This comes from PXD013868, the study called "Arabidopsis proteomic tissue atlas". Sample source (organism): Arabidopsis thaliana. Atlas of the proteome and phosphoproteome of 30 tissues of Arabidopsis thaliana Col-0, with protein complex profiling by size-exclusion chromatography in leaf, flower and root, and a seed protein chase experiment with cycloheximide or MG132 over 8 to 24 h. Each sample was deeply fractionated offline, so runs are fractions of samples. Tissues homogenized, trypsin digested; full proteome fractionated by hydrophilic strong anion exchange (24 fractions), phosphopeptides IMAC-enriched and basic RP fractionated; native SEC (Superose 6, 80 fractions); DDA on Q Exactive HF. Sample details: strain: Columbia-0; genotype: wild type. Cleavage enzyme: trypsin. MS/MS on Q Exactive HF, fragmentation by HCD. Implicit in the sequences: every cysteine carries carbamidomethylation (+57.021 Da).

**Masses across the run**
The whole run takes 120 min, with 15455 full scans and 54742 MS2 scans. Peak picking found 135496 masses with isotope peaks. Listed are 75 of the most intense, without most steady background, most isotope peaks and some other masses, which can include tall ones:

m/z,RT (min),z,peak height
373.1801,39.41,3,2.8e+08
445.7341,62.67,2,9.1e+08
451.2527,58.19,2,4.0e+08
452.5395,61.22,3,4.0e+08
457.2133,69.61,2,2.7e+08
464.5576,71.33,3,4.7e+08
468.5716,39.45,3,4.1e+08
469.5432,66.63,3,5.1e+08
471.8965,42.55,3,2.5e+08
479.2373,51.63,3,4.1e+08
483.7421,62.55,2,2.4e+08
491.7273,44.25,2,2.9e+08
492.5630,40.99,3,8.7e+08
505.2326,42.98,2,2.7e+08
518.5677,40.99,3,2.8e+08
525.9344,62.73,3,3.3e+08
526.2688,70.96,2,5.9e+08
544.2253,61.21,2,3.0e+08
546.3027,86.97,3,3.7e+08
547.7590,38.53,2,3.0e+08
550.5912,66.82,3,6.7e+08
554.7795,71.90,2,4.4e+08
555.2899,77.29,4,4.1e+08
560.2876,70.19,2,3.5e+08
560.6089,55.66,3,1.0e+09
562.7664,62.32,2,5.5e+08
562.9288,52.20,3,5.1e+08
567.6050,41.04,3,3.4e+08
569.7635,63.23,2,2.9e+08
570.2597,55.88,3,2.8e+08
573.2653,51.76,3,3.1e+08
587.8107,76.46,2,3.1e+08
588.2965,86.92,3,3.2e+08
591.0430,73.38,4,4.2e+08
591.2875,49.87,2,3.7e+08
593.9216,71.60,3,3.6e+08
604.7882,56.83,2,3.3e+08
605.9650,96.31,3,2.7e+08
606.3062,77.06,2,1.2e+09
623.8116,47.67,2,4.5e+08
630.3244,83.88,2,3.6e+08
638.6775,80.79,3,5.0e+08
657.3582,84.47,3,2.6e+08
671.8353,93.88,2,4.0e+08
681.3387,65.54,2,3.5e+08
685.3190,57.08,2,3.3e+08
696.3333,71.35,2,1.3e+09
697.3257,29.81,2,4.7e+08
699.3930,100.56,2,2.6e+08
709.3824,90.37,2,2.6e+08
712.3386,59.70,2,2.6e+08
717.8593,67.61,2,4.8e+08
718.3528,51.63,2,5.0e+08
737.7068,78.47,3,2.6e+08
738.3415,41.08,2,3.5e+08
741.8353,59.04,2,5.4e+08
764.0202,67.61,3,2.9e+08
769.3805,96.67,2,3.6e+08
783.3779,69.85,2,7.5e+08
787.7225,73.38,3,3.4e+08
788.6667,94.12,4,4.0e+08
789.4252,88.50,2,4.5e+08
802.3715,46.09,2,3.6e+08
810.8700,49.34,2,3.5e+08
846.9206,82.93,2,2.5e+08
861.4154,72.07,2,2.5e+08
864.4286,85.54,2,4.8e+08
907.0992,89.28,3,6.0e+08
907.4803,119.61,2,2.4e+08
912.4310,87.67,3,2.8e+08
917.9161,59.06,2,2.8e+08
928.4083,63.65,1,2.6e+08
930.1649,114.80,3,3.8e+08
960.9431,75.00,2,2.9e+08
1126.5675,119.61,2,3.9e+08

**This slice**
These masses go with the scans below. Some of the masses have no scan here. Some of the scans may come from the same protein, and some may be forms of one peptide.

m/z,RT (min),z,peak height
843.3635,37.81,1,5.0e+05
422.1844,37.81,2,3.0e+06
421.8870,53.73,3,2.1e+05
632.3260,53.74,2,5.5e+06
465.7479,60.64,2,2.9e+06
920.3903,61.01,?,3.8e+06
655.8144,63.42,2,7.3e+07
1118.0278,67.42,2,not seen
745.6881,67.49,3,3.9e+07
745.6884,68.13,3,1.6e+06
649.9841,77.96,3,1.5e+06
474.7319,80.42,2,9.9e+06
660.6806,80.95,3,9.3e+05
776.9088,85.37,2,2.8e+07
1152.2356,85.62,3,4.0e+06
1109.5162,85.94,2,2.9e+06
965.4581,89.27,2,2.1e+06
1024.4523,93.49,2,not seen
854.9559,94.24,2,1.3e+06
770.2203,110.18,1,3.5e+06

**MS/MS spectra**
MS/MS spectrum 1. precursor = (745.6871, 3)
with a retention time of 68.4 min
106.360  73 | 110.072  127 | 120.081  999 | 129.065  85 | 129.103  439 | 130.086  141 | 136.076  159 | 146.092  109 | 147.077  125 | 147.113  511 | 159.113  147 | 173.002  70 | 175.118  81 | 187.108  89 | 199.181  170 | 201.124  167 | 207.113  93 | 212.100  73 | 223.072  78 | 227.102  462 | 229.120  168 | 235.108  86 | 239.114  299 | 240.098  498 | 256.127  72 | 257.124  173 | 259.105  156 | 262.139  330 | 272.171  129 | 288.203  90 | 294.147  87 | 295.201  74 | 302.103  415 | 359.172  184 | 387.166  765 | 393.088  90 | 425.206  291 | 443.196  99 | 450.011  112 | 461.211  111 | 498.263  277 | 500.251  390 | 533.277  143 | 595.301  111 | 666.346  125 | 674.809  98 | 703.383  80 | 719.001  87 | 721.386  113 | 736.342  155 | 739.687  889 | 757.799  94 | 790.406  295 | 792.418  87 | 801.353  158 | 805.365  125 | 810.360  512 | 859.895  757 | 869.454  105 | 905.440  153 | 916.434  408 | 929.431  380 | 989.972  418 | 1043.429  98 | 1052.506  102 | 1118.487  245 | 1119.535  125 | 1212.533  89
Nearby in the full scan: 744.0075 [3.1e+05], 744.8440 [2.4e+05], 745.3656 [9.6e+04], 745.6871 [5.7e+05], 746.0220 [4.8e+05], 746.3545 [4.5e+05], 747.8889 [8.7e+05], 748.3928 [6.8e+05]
Fragment annotation: {"147.11": "y1 +K", "262.14": "y2 +D", "425.21": "y3 +Y", "595.30": "y5 +GL", "666.35": "y6 +A", "674.81": "y11^2+", "810.36": "y14^2+ +EAA", "859.90": "y15^2+ +V", "916.43": "y16^2+ +L", "989.97": "y17^2+ +F", "257.12": "b2 +QQ", "129.10": "y1-H2O", "130.09": "y1-NH3", "905.44": "y8-H2O", "801.35": "y14-H2O^2+", "239.11": "b2-H2O", "240.10": "b2-NH3", "387.17": "b3-NH3", "500.25": "b4-NH3", "869.45": "b8-H2O", "739.69": "parent-H2O^3+", "129.07": "AG internal", "201.12": "VE-CO internal", "229.12": "VE internal", "110.07": "immonium H", "120.08": "immonium F", "136.08": "immonium Y"}
Top hit: QQFLVEAAHQCQEAGLYDK - near certain, 99%
Protein: Nuclear pore complex protein NUP93A (NUP93A, O22224)

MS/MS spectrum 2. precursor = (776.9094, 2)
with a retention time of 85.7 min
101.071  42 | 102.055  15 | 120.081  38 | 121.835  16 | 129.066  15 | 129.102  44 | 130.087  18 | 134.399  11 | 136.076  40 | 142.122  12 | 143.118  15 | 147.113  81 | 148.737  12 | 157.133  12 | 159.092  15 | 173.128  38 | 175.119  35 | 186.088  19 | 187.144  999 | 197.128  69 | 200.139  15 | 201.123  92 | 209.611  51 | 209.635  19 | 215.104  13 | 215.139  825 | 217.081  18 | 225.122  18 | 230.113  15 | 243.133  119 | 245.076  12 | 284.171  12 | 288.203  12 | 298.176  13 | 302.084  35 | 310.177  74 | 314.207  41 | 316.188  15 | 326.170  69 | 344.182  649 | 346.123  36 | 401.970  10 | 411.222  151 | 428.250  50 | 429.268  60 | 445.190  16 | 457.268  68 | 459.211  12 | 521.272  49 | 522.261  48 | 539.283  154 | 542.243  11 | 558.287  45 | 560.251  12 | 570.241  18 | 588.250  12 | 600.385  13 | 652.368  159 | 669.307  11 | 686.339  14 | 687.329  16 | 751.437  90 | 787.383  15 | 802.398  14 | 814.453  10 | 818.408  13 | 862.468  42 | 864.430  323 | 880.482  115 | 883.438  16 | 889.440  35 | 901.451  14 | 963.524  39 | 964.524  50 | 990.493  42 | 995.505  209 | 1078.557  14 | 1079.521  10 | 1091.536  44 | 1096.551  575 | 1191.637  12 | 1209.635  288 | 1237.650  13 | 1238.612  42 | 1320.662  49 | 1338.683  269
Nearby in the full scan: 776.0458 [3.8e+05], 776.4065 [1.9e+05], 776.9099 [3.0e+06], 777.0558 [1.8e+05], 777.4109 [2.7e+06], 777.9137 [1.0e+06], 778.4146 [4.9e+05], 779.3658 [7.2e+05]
Fragment annotation: {"147.11": "y1 +K", "310.18": "y2 +Y", "411.22": "y3 +T", "539.28": "y4 +Q", "652.37": "y5 +L", "751.44": "y6 +V", "880.48": "y7 +E", "995.51": "y8 +D", "1096.55": "y9 +T", "1209.64": "y10 +I", "1338.68": "y11 +E", "215.14": "b2 +TL", "344.18": "b3 +E", "457.27": "b4 +I", "901.45": "b8", "129.10": "y1-H2O", "130.09": "y1-NH3", "521.27": "y4-H2O", "522.26": "y4-NH3", "862.47": "y7-H2O", "1079.52": "y9-NH3", "1191.64": "y10-H2O", "1320.66": "y11-H2O", "197.13": "b2-H2O", "326.17": "b3-H2O", "883.44": "b8-H2O", "187.14": "a2", "316.19": "a3", "429.27": "a4", "217.08": "TD internal", "225.12": "LE-H2O internal", "230.11": "QT internal", "243.13": "LE internal", "245.08": "DE internal", "346.12": "TDE internal", "445.19": "TDEV internal", "459.21": "EITD internal", "101.07": "immonium Q", "102.06": "immonium E", "136.08": "immonium Y"}
Top hit: TLEITDEVLQTYK - near certain, 98%
Protein: Pyrophosphate--fructose 6-phosphate 1-phosphotransferase subunit alpha 2 (PFP-ALPHA2, Q9C9K3)

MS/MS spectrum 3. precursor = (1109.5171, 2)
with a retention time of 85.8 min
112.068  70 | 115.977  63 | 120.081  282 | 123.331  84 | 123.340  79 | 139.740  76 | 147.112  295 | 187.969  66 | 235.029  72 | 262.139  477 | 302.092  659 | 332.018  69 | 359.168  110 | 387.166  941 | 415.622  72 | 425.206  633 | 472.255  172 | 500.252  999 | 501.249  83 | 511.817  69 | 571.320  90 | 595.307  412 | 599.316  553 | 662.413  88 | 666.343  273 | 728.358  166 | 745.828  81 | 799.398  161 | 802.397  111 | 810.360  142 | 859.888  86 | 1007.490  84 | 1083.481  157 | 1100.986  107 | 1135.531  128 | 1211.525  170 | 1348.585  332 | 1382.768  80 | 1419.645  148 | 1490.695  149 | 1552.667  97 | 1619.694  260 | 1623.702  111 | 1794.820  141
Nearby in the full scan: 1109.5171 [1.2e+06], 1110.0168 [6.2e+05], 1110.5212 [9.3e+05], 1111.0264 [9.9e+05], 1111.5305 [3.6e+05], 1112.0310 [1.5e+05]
Compared with scan 1, this peptide measures about 17.02 Da lighter. The peaks in common include scan 1's y1, y2, y3, y5, y6, y14^2+ and y15^2+.
Fragment annotation: {"147.11": "y1 +K", "262.14": "y2 +D", "425.21": "y3 +Y", "595.31": "y5 +GL", "666.34": "y6 +A", "1083.48": "y9 +CQE", "1211.53": "y10 +Q", "1348.59": "y11 +H", "1419.65": "y12 +A", "1490.70": "y13 +A", "745.83": "y13^2+", "1619.69": "y14 +E", "810.36": "y14^2+", "859.89": "y15^2+ +V", "387.17": "b3 +[-17.0265]-QQF", "500.25": "b4 +L", "599.32": "b5 +V", "728.36": "b6 +E", "799.40": "b7 +A", "1007.49": "b9 +AH", "1135.53": "b10 +Q", "1552.67": "b13 +CQE", "1623.70": "b14 +A", "359.17": "a3", "472.26": "a4", "571.32": "a5", "1100.99": "parent-NH3^2+", "120.08": "immonium F"}
Top hit: [-17.0265]-QQFLVEAAHQCQEAGLYDK - near certain, 99%
Protein: Nuclear pore complex protein NUP93A (NUP93A, O22224)

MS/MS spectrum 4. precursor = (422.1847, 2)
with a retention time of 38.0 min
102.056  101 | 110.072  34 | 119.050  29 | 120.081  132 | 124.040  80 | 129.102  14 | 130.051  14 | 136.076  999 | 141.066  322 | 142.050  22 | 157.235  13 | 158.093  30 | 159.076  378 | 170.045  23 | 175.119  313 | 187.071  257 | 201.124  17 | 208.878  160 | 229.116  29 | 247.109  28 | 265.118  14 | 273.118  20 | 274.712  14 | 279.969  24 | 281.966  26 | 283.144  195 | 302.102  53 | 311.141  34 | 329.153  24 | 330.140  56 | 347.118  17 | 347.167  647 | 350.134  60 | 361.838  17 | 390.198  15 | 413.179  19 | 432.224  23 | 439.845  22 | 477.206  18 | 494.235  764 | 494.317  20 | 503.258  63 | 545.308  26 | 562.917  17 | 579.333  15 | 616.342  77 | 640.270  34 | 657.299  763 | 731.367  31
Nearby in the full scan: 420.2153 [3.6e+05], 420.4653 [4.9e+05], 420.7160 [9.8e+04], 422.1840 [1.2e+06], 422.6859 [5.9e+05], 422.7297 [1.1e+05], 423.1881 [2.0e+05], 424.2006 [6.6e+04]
Fragment annotation: {"175.12": "y1 +R", "347.17": "y3 +GD", "494.24": "y4 +F", "657.30": "y5 +Y", "329.15": "y5^2+", "187.07": "b2 +GE", "350.13": "b3 +Y", "158.09": "y1-NH3", "273.12": "y2-NH3", "330.14": "y3-NH3", "477.21": "y4-NH3", "640.27": "y5-NH3", "159.08": "a2", "413.18": "parent-H2O^2+", "283.14": "YF-CO internal", "311.14": "YF internal", "102.06": "immonium E", "120.08": "immonium F", "136.08": "immonium Y"}
Top hit: GEYFGDR - very likely, 95%
Protein: RNA polymerase II C-terminal domain phosphatase-like 4 (CPL4, Q00IB6)

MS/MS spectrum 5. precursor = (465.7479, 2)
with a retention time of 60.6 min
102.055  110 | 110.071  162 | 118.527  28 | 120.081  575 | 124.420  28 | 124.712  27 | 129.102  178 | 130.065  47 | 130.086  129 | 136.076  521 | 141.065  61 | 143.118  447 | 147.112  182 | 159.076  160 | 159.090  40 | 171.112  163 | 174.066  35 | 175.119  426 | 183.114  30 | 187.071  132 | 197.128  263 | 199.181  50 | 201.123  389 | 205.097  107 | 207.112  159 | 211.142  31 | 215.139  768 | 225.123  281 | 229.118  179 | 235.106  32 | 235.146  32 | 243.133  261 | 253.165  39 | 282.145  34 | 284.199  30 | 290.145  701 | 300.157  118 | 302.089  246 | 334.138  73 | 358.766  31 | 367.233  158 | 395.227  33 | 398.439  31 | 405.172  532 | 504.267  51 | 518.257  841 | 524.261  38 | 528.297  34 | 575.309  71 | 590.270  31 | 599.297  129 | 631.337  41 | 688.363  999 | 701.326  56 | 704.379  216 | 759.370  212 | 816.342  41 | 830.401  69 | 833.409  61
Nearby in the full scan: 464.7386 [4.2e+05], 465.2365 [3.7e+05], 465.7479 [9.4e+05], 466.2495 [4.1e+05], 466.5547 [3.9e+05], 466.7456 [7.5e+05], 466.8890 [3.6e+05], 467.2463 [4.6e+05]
Fragment annotation: {"175.12": "y1 +R", "290.15": "y2 +D", "405.17": "y3 +D", "518.26": "y4 +I", "631.34": "y5 +L", "688.36": "y6 +G", "243.13": "b2 +EL", "300.16": "b3 +G", "225.12": "b2-H2O", "282.15": "b3-H2O", "395.23": "b4-H2O", "102.06": "a1", "215.14": "a2", "143.12": "LG-CO internal", "171.11": "LG internal", "201.12": "ID-CO internal", "229.12": "ID internal", "284.20": "LGL internal"}
Top hit: ELGLIDDR - near certain, 99%
Protein: tRNA uridine 5-carboxymethylaminomethyl modification enzyme C-terminal subdomain domain-containing protein (AXX17_At2g08580, A0A178VS88)

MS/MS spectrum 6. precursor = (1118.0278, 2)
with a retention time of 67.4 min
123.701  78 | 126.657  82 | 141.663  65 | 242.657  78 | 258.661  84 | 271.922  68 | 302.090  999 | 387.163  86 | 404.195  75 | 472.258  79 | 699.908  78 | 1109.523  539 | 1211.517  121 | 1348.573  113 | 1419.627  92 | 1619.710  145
Compared with scan 3, this peptide measures about 17.02 Da heavier. Recurring here: that scan's y10, y11, y12 and y14. Shifted by that mass: that scan's b3 to 404.20.
Fragment annotation: {"1211.52": "y10", "1348.57": "y11 +H", "1419.63": "y12 +A", "1619.71": "y14 +EA", "404.20": "b3 +QQF", "387.16": "b3-NH3", "1109.52": "parent-NH3^2+"}
Top hit: QQFLVEAAHQCQEAGLYDK - very likely, 90%
Protein: Nuclear pore complex protein NUP93A (NUP93A, O22224)

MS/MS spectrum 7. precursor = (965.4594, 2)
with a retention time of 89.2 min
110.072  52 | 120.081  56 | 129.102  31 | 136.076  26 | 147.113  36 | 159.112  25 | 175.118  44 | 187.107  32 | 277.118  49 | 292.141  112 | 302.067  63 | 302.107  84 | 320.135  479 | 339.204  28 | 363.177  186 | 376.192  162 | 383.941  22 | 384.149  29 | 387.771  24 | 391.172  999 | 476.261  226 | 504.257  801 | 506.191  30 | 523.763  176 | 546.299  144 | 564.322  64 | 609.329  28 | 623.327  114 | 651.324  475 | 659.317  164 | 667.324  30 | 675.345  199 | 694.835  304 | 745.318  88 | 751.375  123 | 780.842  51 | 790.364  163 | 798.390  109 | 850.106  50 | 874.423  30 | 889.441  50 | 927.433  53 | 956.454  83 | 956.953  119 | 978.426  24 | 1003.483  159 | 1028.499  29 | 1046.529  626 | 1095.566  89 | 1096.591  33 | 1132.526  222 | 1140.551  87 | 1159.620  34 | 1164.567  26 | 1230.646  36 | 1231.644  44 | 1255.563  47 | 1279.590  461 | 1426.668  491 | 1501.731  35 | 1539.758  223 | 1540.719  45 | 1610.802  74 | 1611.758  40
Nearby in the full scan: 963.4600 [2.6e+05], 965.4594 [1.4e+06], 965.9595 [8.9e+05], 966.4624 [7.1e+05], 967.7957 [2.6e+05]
Fragment annotation: {"175.12": "y1 +R", "376.19": "y3 +SN", "546.30": "y5 +GI", "675.35": "y6 +E", "790.36": "y7 +D", "889.44": "y8 +V", "1003.48": "y9 +N", "1132.53": "y10 +E", "1279.59": "y11 +F", "1426.67": "y12 +F", "1539.76": "y13 +L", "1610.80": "y14 +A", "874.42": "y15^2+ +H", "320.14": "b3 +[-17.0265]-QAH", "391.17": "b4 +A", "504.26": "b5 +L", "651.32": "b6 +F", "798.39": "b7 +F", "927.43": "b8 +E", "1140.55": "b10 +NV", "1255.56": "b11 +D", "292.14": "a3", "363.18": "a4", "476.26": "a5", "623.33": "a6", "956.45": "parent-H2O^2+", "956.95": "parent-NH3^2+", "277.12": "FE internal", "110.07": "immonium H", "120.08": "immonium F"}
Top hit: [-17.0265]-QAHALFFENVDEGISNR - near certain, 99%
Protein: RNA polymerase II C-terminal domain phosphatase-like 4 (CPL4, Q00IB6)

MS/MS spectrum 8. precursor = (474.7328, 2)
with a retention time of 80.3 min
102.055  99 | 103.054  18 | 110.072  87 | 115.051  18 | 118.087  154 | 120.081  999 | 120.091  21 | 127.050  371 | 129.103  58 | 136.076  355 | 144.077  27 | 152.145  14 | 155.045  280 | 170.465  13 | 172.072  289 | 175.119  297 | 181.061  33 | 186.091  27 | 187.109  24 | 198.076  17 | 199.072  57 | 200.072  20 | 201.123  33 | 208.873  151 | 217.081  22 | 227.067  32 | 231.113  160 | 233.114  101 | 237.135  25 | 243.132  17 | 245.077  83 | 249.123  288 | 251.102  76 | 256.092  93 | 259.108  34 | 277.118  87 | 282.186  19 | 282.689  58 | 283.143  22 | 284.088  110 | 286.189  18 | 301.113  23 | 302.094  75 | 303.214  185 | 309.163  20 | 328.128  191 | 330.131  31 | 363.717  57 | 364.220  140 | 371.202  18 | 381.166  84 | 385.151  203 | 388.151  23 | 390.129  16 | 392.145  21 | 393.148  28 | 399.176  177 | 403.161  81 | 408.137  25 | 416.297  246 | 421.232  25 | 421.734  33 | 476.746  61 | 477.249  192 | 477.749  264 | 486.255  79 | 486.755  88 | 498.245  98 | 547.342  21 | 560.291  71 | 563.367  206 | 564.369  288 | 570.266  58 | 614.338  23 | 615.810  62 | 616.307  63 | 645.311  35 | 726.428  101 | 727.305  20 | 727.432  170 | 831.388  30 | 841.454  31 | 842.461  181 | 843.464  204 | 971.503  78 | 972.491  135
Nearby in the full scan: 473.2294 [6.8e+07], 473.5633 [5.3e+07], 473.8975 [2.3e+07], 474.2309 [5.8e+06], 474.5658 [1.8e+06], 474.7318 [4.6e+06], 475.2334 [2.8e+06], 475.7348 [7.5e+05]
Fragment annotation: {"118.09": "y1 +V", "233.11": "y2 +D", "399.18": "b3 +NFH", "498.25": "b4 +V", "645.31": "b5 +F", "831.39": "b7 +AD", "381.17": "b3-H2O", "110.07": "immonium H", "120.08": "immonium F"}
Top hit: NFHVFADV - near certain, 98%
Protein: Proline transporter 2 (PROT2, P92962)
Likely co-fragmented peptide: GNEFEDYFLKR, 3+, precursor 473.23. Ions: b2 172.07, y1 175.12, b3 301.11, y2 303.21, y3 416.30, y4 563.37, y5 726.43, y6 841.45

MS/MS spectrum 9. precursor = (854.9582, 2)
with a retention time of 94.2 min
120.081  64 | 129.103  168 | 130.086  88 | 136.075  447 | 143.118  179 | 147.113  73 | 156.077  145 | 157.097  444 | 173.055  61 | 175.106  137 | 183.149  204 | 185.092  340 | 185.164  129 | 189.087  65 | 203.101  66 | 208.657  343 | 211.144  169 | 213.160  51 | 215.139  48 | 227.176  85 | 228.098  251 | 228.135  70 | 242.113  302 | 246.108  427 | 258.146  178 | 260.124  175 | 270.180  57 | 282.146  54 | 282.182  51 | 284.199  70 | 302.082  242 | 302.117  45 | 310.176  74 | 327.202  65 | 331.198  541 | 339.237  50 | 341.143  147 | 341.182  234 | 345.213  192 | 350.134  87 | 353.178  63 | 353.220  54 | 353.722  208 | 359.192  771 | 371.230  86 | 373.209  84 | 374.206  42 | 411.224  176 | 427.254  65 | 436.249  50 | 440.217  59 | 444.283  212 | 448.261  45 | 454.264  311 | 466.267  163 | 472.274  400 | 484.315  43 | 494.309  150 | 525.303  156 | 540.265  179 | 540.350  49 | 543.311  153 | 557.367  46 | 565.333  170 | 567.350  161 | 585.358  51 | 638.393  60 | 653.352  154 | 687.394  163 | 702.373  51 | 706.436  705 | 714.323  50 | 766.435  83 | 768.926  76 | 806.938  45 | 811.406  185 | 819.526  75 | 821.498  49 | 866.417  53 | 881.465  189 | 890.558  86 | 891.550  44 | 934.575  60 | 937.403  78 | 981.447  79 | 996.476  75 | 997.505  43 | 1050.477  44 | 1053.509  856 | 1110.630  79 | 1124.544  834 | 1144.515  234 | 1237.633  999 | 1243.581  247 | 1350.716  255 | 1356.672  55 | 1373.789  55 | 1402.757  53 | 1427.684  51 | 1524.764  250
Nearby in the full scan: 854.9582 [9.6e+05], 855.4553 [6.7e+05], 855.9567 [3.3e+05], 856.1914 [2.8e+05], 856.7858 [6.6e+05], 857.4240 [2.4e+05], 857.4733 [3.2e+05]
Fragment annotation: {"147.11": "y1 +K", "310.18": "y2 +Y", "411.22": "y3 +T", "540.27": "y4 +E", "653.35": "y5 +L", "766.44": "y6 +I", "881.47": "y7 +D", "996.48": "y8 +N[+0.9840]", "1053.51": "y9 +G", "1124.54": "y10 +A", "1237.63": "y11 +L", "1350.72": "y12 +I", "189.09": "b2 +TS", "246.11": "b3 +G", "359.19": "b4 +L", "472.27": "b5 +I", "585.36": "b6 +L", "129.10": "y1-H2O", "130.09": "y1-NH3", "228.10": "b3-H2O", "341.18": "b4-H2O", "454.26": "b5-H2O", "567.35": "b6-H2O", "638.39": "b7-H2O", "331.20": "a4", "444.28": "a5", "557.37": "a6", "173.06": "GN[+0.9840] internal", "227.18": "LI internal", "258.15": "SGL internal", "284.20": "GLI internal", "371.23": "SGLI internal", "136.08": "immonium Y"}
Top hit: TSGLILAGN[+0.9840]DILETYK - near certain, 98%
Protein: Nuclear pore complex protein NUP93A (NUP93A, O22224)

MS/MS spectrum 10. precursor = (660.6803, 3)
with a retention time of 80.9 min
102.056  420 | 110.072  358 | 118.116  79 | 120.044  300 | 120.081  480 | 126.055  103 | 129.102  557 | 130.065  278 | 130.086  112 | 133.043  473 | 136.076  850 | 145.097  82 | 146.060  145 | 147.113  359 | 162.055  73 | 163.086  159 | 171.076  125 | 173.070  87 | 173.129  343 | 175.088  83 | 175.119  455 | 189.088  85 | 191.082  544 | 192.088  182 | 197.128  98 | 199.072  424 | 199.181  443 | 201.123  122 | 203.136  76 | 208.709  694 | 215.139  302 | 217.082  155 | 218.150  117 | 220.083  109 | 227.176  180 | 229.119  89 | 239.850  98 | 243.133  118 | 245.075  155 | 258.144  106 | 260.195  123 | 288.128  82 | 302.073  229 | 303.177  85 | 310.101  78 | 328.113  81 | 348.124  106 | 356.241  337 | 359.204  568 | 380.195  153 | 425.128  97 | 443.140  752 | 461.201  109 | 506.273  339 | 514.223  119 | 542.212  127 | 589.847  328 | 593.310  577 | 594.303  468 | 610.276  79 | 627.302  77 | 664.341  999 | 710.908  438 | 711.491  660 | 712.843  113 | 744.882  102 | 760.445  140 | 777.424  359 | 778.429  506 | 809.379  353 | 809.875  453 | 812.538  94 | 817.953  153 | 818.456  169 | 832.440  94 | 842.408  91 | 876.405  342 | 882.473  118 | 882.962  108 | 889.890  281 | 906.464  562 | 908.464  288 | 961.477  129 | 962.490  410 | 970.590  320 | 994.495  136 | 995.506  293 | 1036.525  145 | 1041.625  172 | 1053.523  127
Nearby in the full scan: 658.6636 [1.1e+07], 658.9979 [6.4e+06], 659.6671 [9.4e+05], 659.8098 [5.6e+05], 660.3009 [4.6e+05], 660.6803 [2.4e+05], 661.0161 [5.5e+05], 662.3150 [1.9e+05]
Fragment annotation: {"147.11": "y1 +K", "260.20": "y2 +L", "356.24": "y6^2+", "970.59": "y9 +SAT", "1041.63": "y10 +A", "589.85": "y11^2+ +H", "710.91": "y13^2+ +LE", "760.45": "y14^2+ +V", "817.95": "y15^2+ +D", "882.47": "y16^2+ +E", "217.08": "b2 +ES", "129.10": "y1-H2O", "130.09": "y1-NH3", "199.07": "b2-H2O", "328.11": "b3-H2O", "443.14": "b4-H2O", "542.21": "b5-H2O", "461.20": "b8-H2O^2+", "908.46": "b17-H2O^2+", "102.06": "a1", "189.09": "a2", "380.20": "LEH internal", "110.07": "immonium H", "818.46": "y15^2+ M+1"}
Top hit: ESEDVLEHASATPQLLLK - near certain, 99%
Protein: Probable serine/threonine protein kinase IRE4 (IRE4, F4HPN2)

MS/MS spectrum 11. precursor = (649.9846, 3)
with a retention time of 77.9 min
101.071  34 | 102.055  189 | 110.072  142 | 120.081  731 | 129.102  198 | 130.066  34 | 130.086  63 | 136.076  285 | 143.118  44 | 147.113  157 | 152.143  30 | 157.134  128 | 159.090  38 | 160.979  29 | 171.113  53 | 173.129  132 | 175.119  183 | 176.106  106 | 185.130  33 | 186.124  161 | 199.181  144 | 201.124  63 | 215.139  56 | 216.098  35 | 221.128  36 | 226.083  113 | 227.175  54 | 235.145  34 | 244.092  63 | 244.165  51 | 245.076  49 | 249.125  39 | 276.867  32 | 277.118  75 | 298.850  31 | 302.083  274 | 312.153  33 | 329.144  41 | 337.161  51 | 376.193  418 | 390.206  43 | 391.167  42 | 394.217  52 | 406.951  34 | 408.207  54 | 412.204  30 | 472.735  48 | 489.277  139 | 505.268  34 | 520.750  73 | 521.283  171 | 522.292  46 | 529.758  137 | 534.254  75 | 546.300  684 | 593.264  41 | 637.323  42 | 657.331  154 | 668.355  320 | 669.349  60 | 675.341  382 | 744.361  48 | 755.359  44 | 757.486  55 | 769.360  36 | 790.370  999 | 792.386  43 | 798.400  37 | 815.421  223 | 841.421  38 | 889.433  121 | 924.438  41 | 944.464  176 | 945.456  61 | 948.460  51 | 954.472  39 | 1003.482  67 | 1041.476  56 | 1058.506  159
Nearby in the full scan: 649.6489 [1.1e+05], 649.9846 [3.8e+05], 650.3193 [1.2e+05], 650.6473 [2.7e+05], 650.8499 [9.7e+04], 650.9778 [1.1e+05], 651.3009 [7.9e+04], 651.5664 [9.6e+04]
Fragment annotation: {"175.12": "y1 +R", "376.19": "y3 +SN", "489.28": "y4 +I", "546.30": "y5 +G", "675.34": "y6 +E", "790.37": "y7 +D", "889.43": "y8 +V", "1003.48": "y9 +N", "337.16": "b3 +QAH", "521.28": "b5 +AL", "668.36": "b6 +F", "815.42": "b7 +F", "944.46": "b8 +E", "472.74": "b8^2+", "1058.51": "b9 +N", "529.76": "b9^2+", "657.33": "y6-H2O", "798.40": "b7-NH3", "1041.48": "b9-NH3", "520.75": "b9-H2O^2+", "101.07": "a1", "143.12": "GI-CO internal", "157.13": "AL-CO internal", "171.11": "GI internal", "173.13": "IS-CO internal", "185.13": "AL internal", "201.12": "IS internal", "216.10": "EN-CO internal", "226.08": "EN-H2O internal", "244.09": "EN internal", "245.08": "DE internal", "249.13": "FE-CO internal", "277.12": "FE internal", "329.14": "NVD internal", "102.06": "immonium E", "110.07": "immonium H", "120.08": "immonium F"}
Top hit: QAHALFFENVDEGISNR at M+1 - near certain, 99%
Protein: RNA polymerase II C-terminal domain phosphatase-like 4 (CPL4, Q00IB6)

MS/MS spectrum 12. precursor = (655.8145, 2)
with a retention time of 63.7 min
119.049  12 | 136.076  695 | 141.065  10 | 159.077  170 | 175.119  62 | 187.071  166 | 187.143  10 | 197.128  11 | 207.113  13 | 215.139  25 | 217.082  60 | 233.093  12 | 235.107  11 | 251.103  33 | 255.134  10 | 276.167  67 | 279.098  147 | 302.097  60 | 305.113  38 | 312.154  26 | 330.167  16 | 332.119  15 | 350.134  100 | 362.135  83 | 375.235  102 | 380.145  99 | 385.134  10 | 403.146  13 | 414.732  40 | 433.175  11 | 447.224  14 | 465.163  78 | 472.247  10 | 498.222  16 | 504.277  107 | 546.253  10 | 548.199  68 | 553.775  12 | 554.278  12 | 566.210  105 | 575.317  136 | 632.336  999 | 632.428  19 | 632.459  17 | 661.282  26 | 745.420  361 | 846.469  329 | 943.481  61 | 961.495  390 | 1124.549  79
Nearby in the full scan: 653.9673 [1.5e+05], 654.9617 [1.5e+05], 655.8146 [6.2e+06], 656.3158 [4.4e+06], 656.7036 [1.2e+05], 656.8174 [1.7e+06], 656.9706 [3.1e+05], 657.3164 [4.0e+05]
Fragment annotation: {"175.12": "y1 +R", "276.17": "y2 +T", "375.24": "y3 +V", "504.28": "y4 +E", "575.32": "y5 +A", "632.34": "y6 +G", "745.42": "y7 +L", "846.47": "y8 +T", "961.50": "y9 +D", "1124.55": "y10 +Y", "187.07": "b2 +DA", "350.13": "b3 +Y", "465.16": "b4 +D", "566.21": "b5 +T", "414.73": "y8-H2O^2+", "943.48": "y9-H2O", "472.25": "y9-H2O^2+", "553.78": "y10-H2O^2+", "548.20": "b5-H2O", "661.28": "b6-H2O", "159.08": "a2", "187.14": "TL-CO internal", "197.13": "TL-H2O internal", "207.11": "AY-CO internal", "215.14": "TL internal", "217.08": "DT internal", "235.11": "AY internal", "251.10": "YD-CO internal", "279.10": "YD internal", "312.15": "DTL-H2O internal", "330.17": "DTL internal", "362.14": "YDT-H2O internal", "380.15": "YDT internal", "136.08": "immonium Y", "554.28": "y10-H2O^2+ M+1"}
Top hit: DAYDTLGAEVTR - near certain, 99%
Protein: Nuclear pore complex protein NUP93A (NUP93A, O22224)

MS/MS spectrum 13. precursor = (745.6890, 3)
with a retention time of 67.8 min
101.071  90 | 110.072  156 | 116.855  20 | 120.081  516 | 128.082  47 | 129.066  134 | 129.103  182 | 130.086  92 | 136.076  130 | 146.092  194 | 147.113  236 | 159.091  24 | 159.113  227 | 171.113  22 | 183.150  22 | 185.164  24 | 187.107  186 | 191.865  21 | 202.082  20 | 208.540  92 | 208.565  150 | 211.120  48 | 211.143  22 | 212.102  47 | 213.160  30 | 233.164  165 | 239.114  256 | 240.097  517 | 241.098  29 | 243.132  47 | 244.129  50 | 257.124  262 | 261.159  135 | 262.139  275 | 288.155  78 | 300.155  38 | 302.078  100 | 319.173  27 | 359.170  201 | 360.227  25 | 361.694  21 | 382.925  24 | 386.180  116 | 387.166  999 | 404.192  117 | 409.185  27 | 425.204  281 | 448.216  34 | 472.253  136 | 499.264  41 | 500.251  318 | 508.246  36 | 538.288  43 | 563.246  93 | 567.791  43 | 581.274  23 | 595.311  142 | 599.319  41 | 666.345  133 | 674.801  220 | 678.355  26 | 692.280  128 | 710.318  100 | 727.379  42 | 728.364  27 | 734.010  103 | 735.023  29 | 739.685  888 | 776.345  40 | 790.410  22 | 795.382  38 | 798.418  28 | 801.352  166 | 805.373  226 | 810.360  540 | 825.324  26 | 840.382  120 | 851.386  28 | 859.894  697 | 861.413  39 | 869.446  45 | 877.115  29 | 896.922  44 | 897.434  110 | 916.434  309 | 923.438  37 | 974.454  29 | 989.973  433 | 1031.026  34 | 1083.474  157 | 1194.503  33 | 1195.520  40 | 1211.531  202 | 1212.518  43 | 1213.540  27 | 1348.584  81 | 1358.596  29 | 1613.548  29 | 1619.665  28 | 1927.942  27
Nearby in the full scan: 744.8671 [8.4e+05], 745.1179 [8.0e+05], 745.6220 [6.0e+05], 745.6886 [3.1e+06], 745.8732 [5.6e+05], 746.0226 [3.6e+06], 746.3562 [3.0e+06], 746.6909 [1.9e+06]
The same neutral mass as scan 6, at another charge and at about the same time. Recurring here: that scan's b3, y10 and y11.
Fragment annotation: {"147.11": "y1 +K", "262.14": "y2 +D", "425.20": "y3 +Y", "538.29": "y4 +L", "595.31": "y5 +G", "666.35": "y6 +A", "795.38": "y7 +E", "923.44": "y8 +Q", "1083.47": "y9 +C", "1211.53": "y10 +Q", "1348.58": "y11 +H", "674.80": "y11^2+", "710.32": "y12^2+ +A", "810.36": "y14^2+ +EA", "859.89": "y15^2+ +V", "916.43": "y16^2+ +L", "989.97": "y17^2+ +F", "257.12": "b2 +QQ", "404.19": "b3 +F", "129.10": "y1-H2O", "130.09": "y1-NH3", "244.13": "y2-H2O", "1194.50": "y10-NH3", "801.35": "y14-H2O^2+", "851.39": "y15-NH3^2+", "239.11": "b2-H2O", "240.10": "b2-NH3", "386.18": "b3-H2O", "387.17": "b3-NH3", "499.26": "b4-H2O", "500.25": "b4-NH3", "599.32": "b5-NH3", "727.38": "b6-H2O", "728.36": "b6-NH3", "798.42": "b7-H2O", "869.45": "b8-H2O", "567.79": "b10-H2O^2+", "776.35": "b13-H2O^2+", "840.38": "b15-H2O^2+", "896.92": "b16-H2O^2+", "101.07": "a1", "739.69": "parent-H2O^3+", "129.07": "AG internal", "171.11": "GL internal", "185.16": "LV-CO internal", "213.16": "LV internal", "233.16": "FL-CO internal", "261.16": "FL internal", "300.16": "VEA internal", "360.23": "FLV internal", "409.19": "EAAH internal", "110.07": "immonium H", "120.08": "immonium F", "136.08": "immonium Y"}
Top hit: QQFLVEAAHQCQEAGLYDK - near certain, 99%
Protein: Nuclear pore complex protein NUP93A (NUP93A, O22224)

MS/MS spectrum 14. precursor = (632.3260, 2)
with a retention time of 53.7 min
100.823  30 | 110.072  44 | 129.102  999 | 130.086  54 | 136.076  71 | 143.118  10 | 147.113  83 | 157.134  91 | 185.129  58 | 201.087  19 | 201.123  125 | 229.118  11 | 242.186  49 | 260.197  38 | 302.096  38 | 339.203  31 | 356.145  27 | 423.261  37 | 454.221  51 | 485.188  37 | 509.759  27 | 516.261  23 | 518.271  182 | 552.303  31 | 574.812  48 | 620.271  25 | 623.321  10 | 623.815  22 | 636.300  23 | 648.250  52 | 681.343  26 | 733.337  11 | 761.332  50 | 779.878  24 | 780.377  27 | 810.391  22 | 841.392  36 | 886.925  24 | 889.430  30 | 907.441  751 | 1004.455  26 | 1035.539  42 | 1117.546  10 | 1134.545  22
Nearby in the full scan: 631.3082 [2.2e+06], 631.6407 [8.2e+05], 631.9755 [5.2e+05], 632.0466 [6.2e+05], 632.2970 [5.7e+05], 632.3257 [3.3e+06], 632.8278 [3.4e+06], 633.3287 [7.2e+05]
Fragment annotation: {"147.11": "y1 +K", "260.20": "y2 +L", "423.26": "y3 +Y", "552.30": "y4 +E", "681.34": "y5 +E", "810.39": "y6 +E", "907.44": "y7 +P", "454.22": "y7^2+", "1035.54": "y8 +K", "518.27": "y8^2+", "574.81": "y9^2+ +L", "229.12": "b2 +DL", "841.39": "b7", "1004.46": "b8 +Y", "1117.55": "b9 +L", "129.10": "y1-H2O", "130.09": "y1-NH3", "242.19": "y2-H2O", "889.43": "y7-H2O", "509.76": "y8-NH3^2+", "339.20": "b3-H2O", "201.12": "a2", "623.32": "parent-H2O^2+", "623.82": "parent-NH3^2+", "356.15": "PEE internal", "485.19": "PEEE internal", "648.25": "PEEEY internal", "761.33": "PEEEYL internal", "136.08": "immonium Y"}
Top hit: DLKPEEEYLK - near certain, 99%
Protein: RNA polymerase II C-terminal domain phosphatase-like 4 (CPL4, Q00IB6)

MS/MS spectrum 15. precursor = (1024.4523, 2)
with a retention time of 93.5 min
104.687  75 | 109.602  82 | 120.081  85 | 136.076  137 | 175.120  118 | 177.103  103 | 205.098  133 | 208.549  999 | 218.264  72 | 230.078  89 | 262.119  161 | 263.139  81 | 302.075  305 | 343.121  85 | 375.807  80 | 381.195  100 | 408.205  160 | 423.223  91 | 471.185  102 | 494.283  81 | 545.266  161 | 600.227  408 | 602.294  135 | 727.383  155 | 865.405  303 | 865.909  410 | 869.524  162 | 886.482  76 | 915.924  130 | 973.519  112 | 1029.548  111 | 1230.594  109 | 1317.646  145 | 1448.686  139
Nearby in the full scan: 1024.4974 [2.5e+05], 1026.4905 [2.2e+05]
Fragment annotation: {"408.21": "y4", "545.27": "y5 +H", "1230.59": "y11", "1317.65": "y12 +S", "1448.69": "y13 +M", "343.12": "b3 +[+42.0106]-AND", "471.19": "b4 +Q", "600.23": "b5 +E"}
Top hit: [+42.0106]-ANDQEMSGWTDLLHSSSK - very likely, 90%
Protein: Nuclear pore complex protein NUP93A (NUP93A, O22224)

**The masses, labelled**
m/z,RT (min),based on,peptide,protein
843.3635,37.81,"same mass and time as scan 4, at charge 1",GEYFGDR,CPL4
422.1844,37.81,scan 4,GEYFGDR,CPL4
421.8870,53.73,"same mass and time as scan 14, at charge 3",DLKPEEEYLK,CPL4
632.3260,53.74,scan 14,DLKPEEEYLK,CPL4
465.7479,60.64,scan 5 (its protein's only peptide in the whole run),ELGLIDDR,tRNA uridine 5-carboxymethylaminomethyl modification enzyme C-terminal subdomain domain-containing protein (A0A178VS88) (rests on one peptide)
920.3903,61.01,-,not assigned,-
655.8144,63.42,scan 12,DAYDTLGAEVTR,NUP93A
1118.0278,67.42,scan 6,QQFLVEAAHQCQEAGLYDK,NUP93A
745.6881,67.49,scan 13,QQFLVEAAHQCQEAGLYDK,NUP93A
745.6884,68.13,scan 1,QQFLVEAAHQCQEAGLYDK,NUP93A
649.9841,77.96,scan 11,QAHALFFENVDEGISNR at M+1,CPL4
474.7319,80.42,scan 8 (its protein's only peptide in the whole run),NFHVFADV,PROT2 (rests on one peptide)
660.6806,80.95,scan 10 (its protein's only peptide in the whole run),ESEDVLEHASATPQLLLK,IRE4 (rests on one peptide)
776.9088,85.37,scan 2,TLEITDEVLQTYK,PFP-ALPHA2
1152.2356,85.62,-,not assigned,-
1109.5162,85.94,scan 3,[-17.0265]-QQFLVEAAHQCQEAGLYDK,NUP93A
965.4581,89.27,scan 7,[-17.0265]-QAHALFFENVDEGISNR,CPL4
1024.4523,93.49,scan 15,[+42.0106]-ANDQEMSGWTDLLHSSSK,NUP93A
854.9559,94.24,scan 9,TSGLILAGN[+0.9840]DILETYK,NUP93A
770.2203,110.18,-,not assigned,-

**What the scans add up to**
- Scans 1, 3, 6, 9, 12, 13 and 15: 4 peptides of Nuclear pore complex protein NUP93A (NUP93A, O22224). These scans cover residues 2-19, 232-243, 660-678 and 718-733 of its 861 residues.
- Scans 4, 7, 11 and 14: 3 peptides of RNA polymerase II C-terminal domain phosphatase-like 4 (CPL4, Q00IB6). These scans cover residues 141-150, 218-224 and 312-328 of its 440 residues.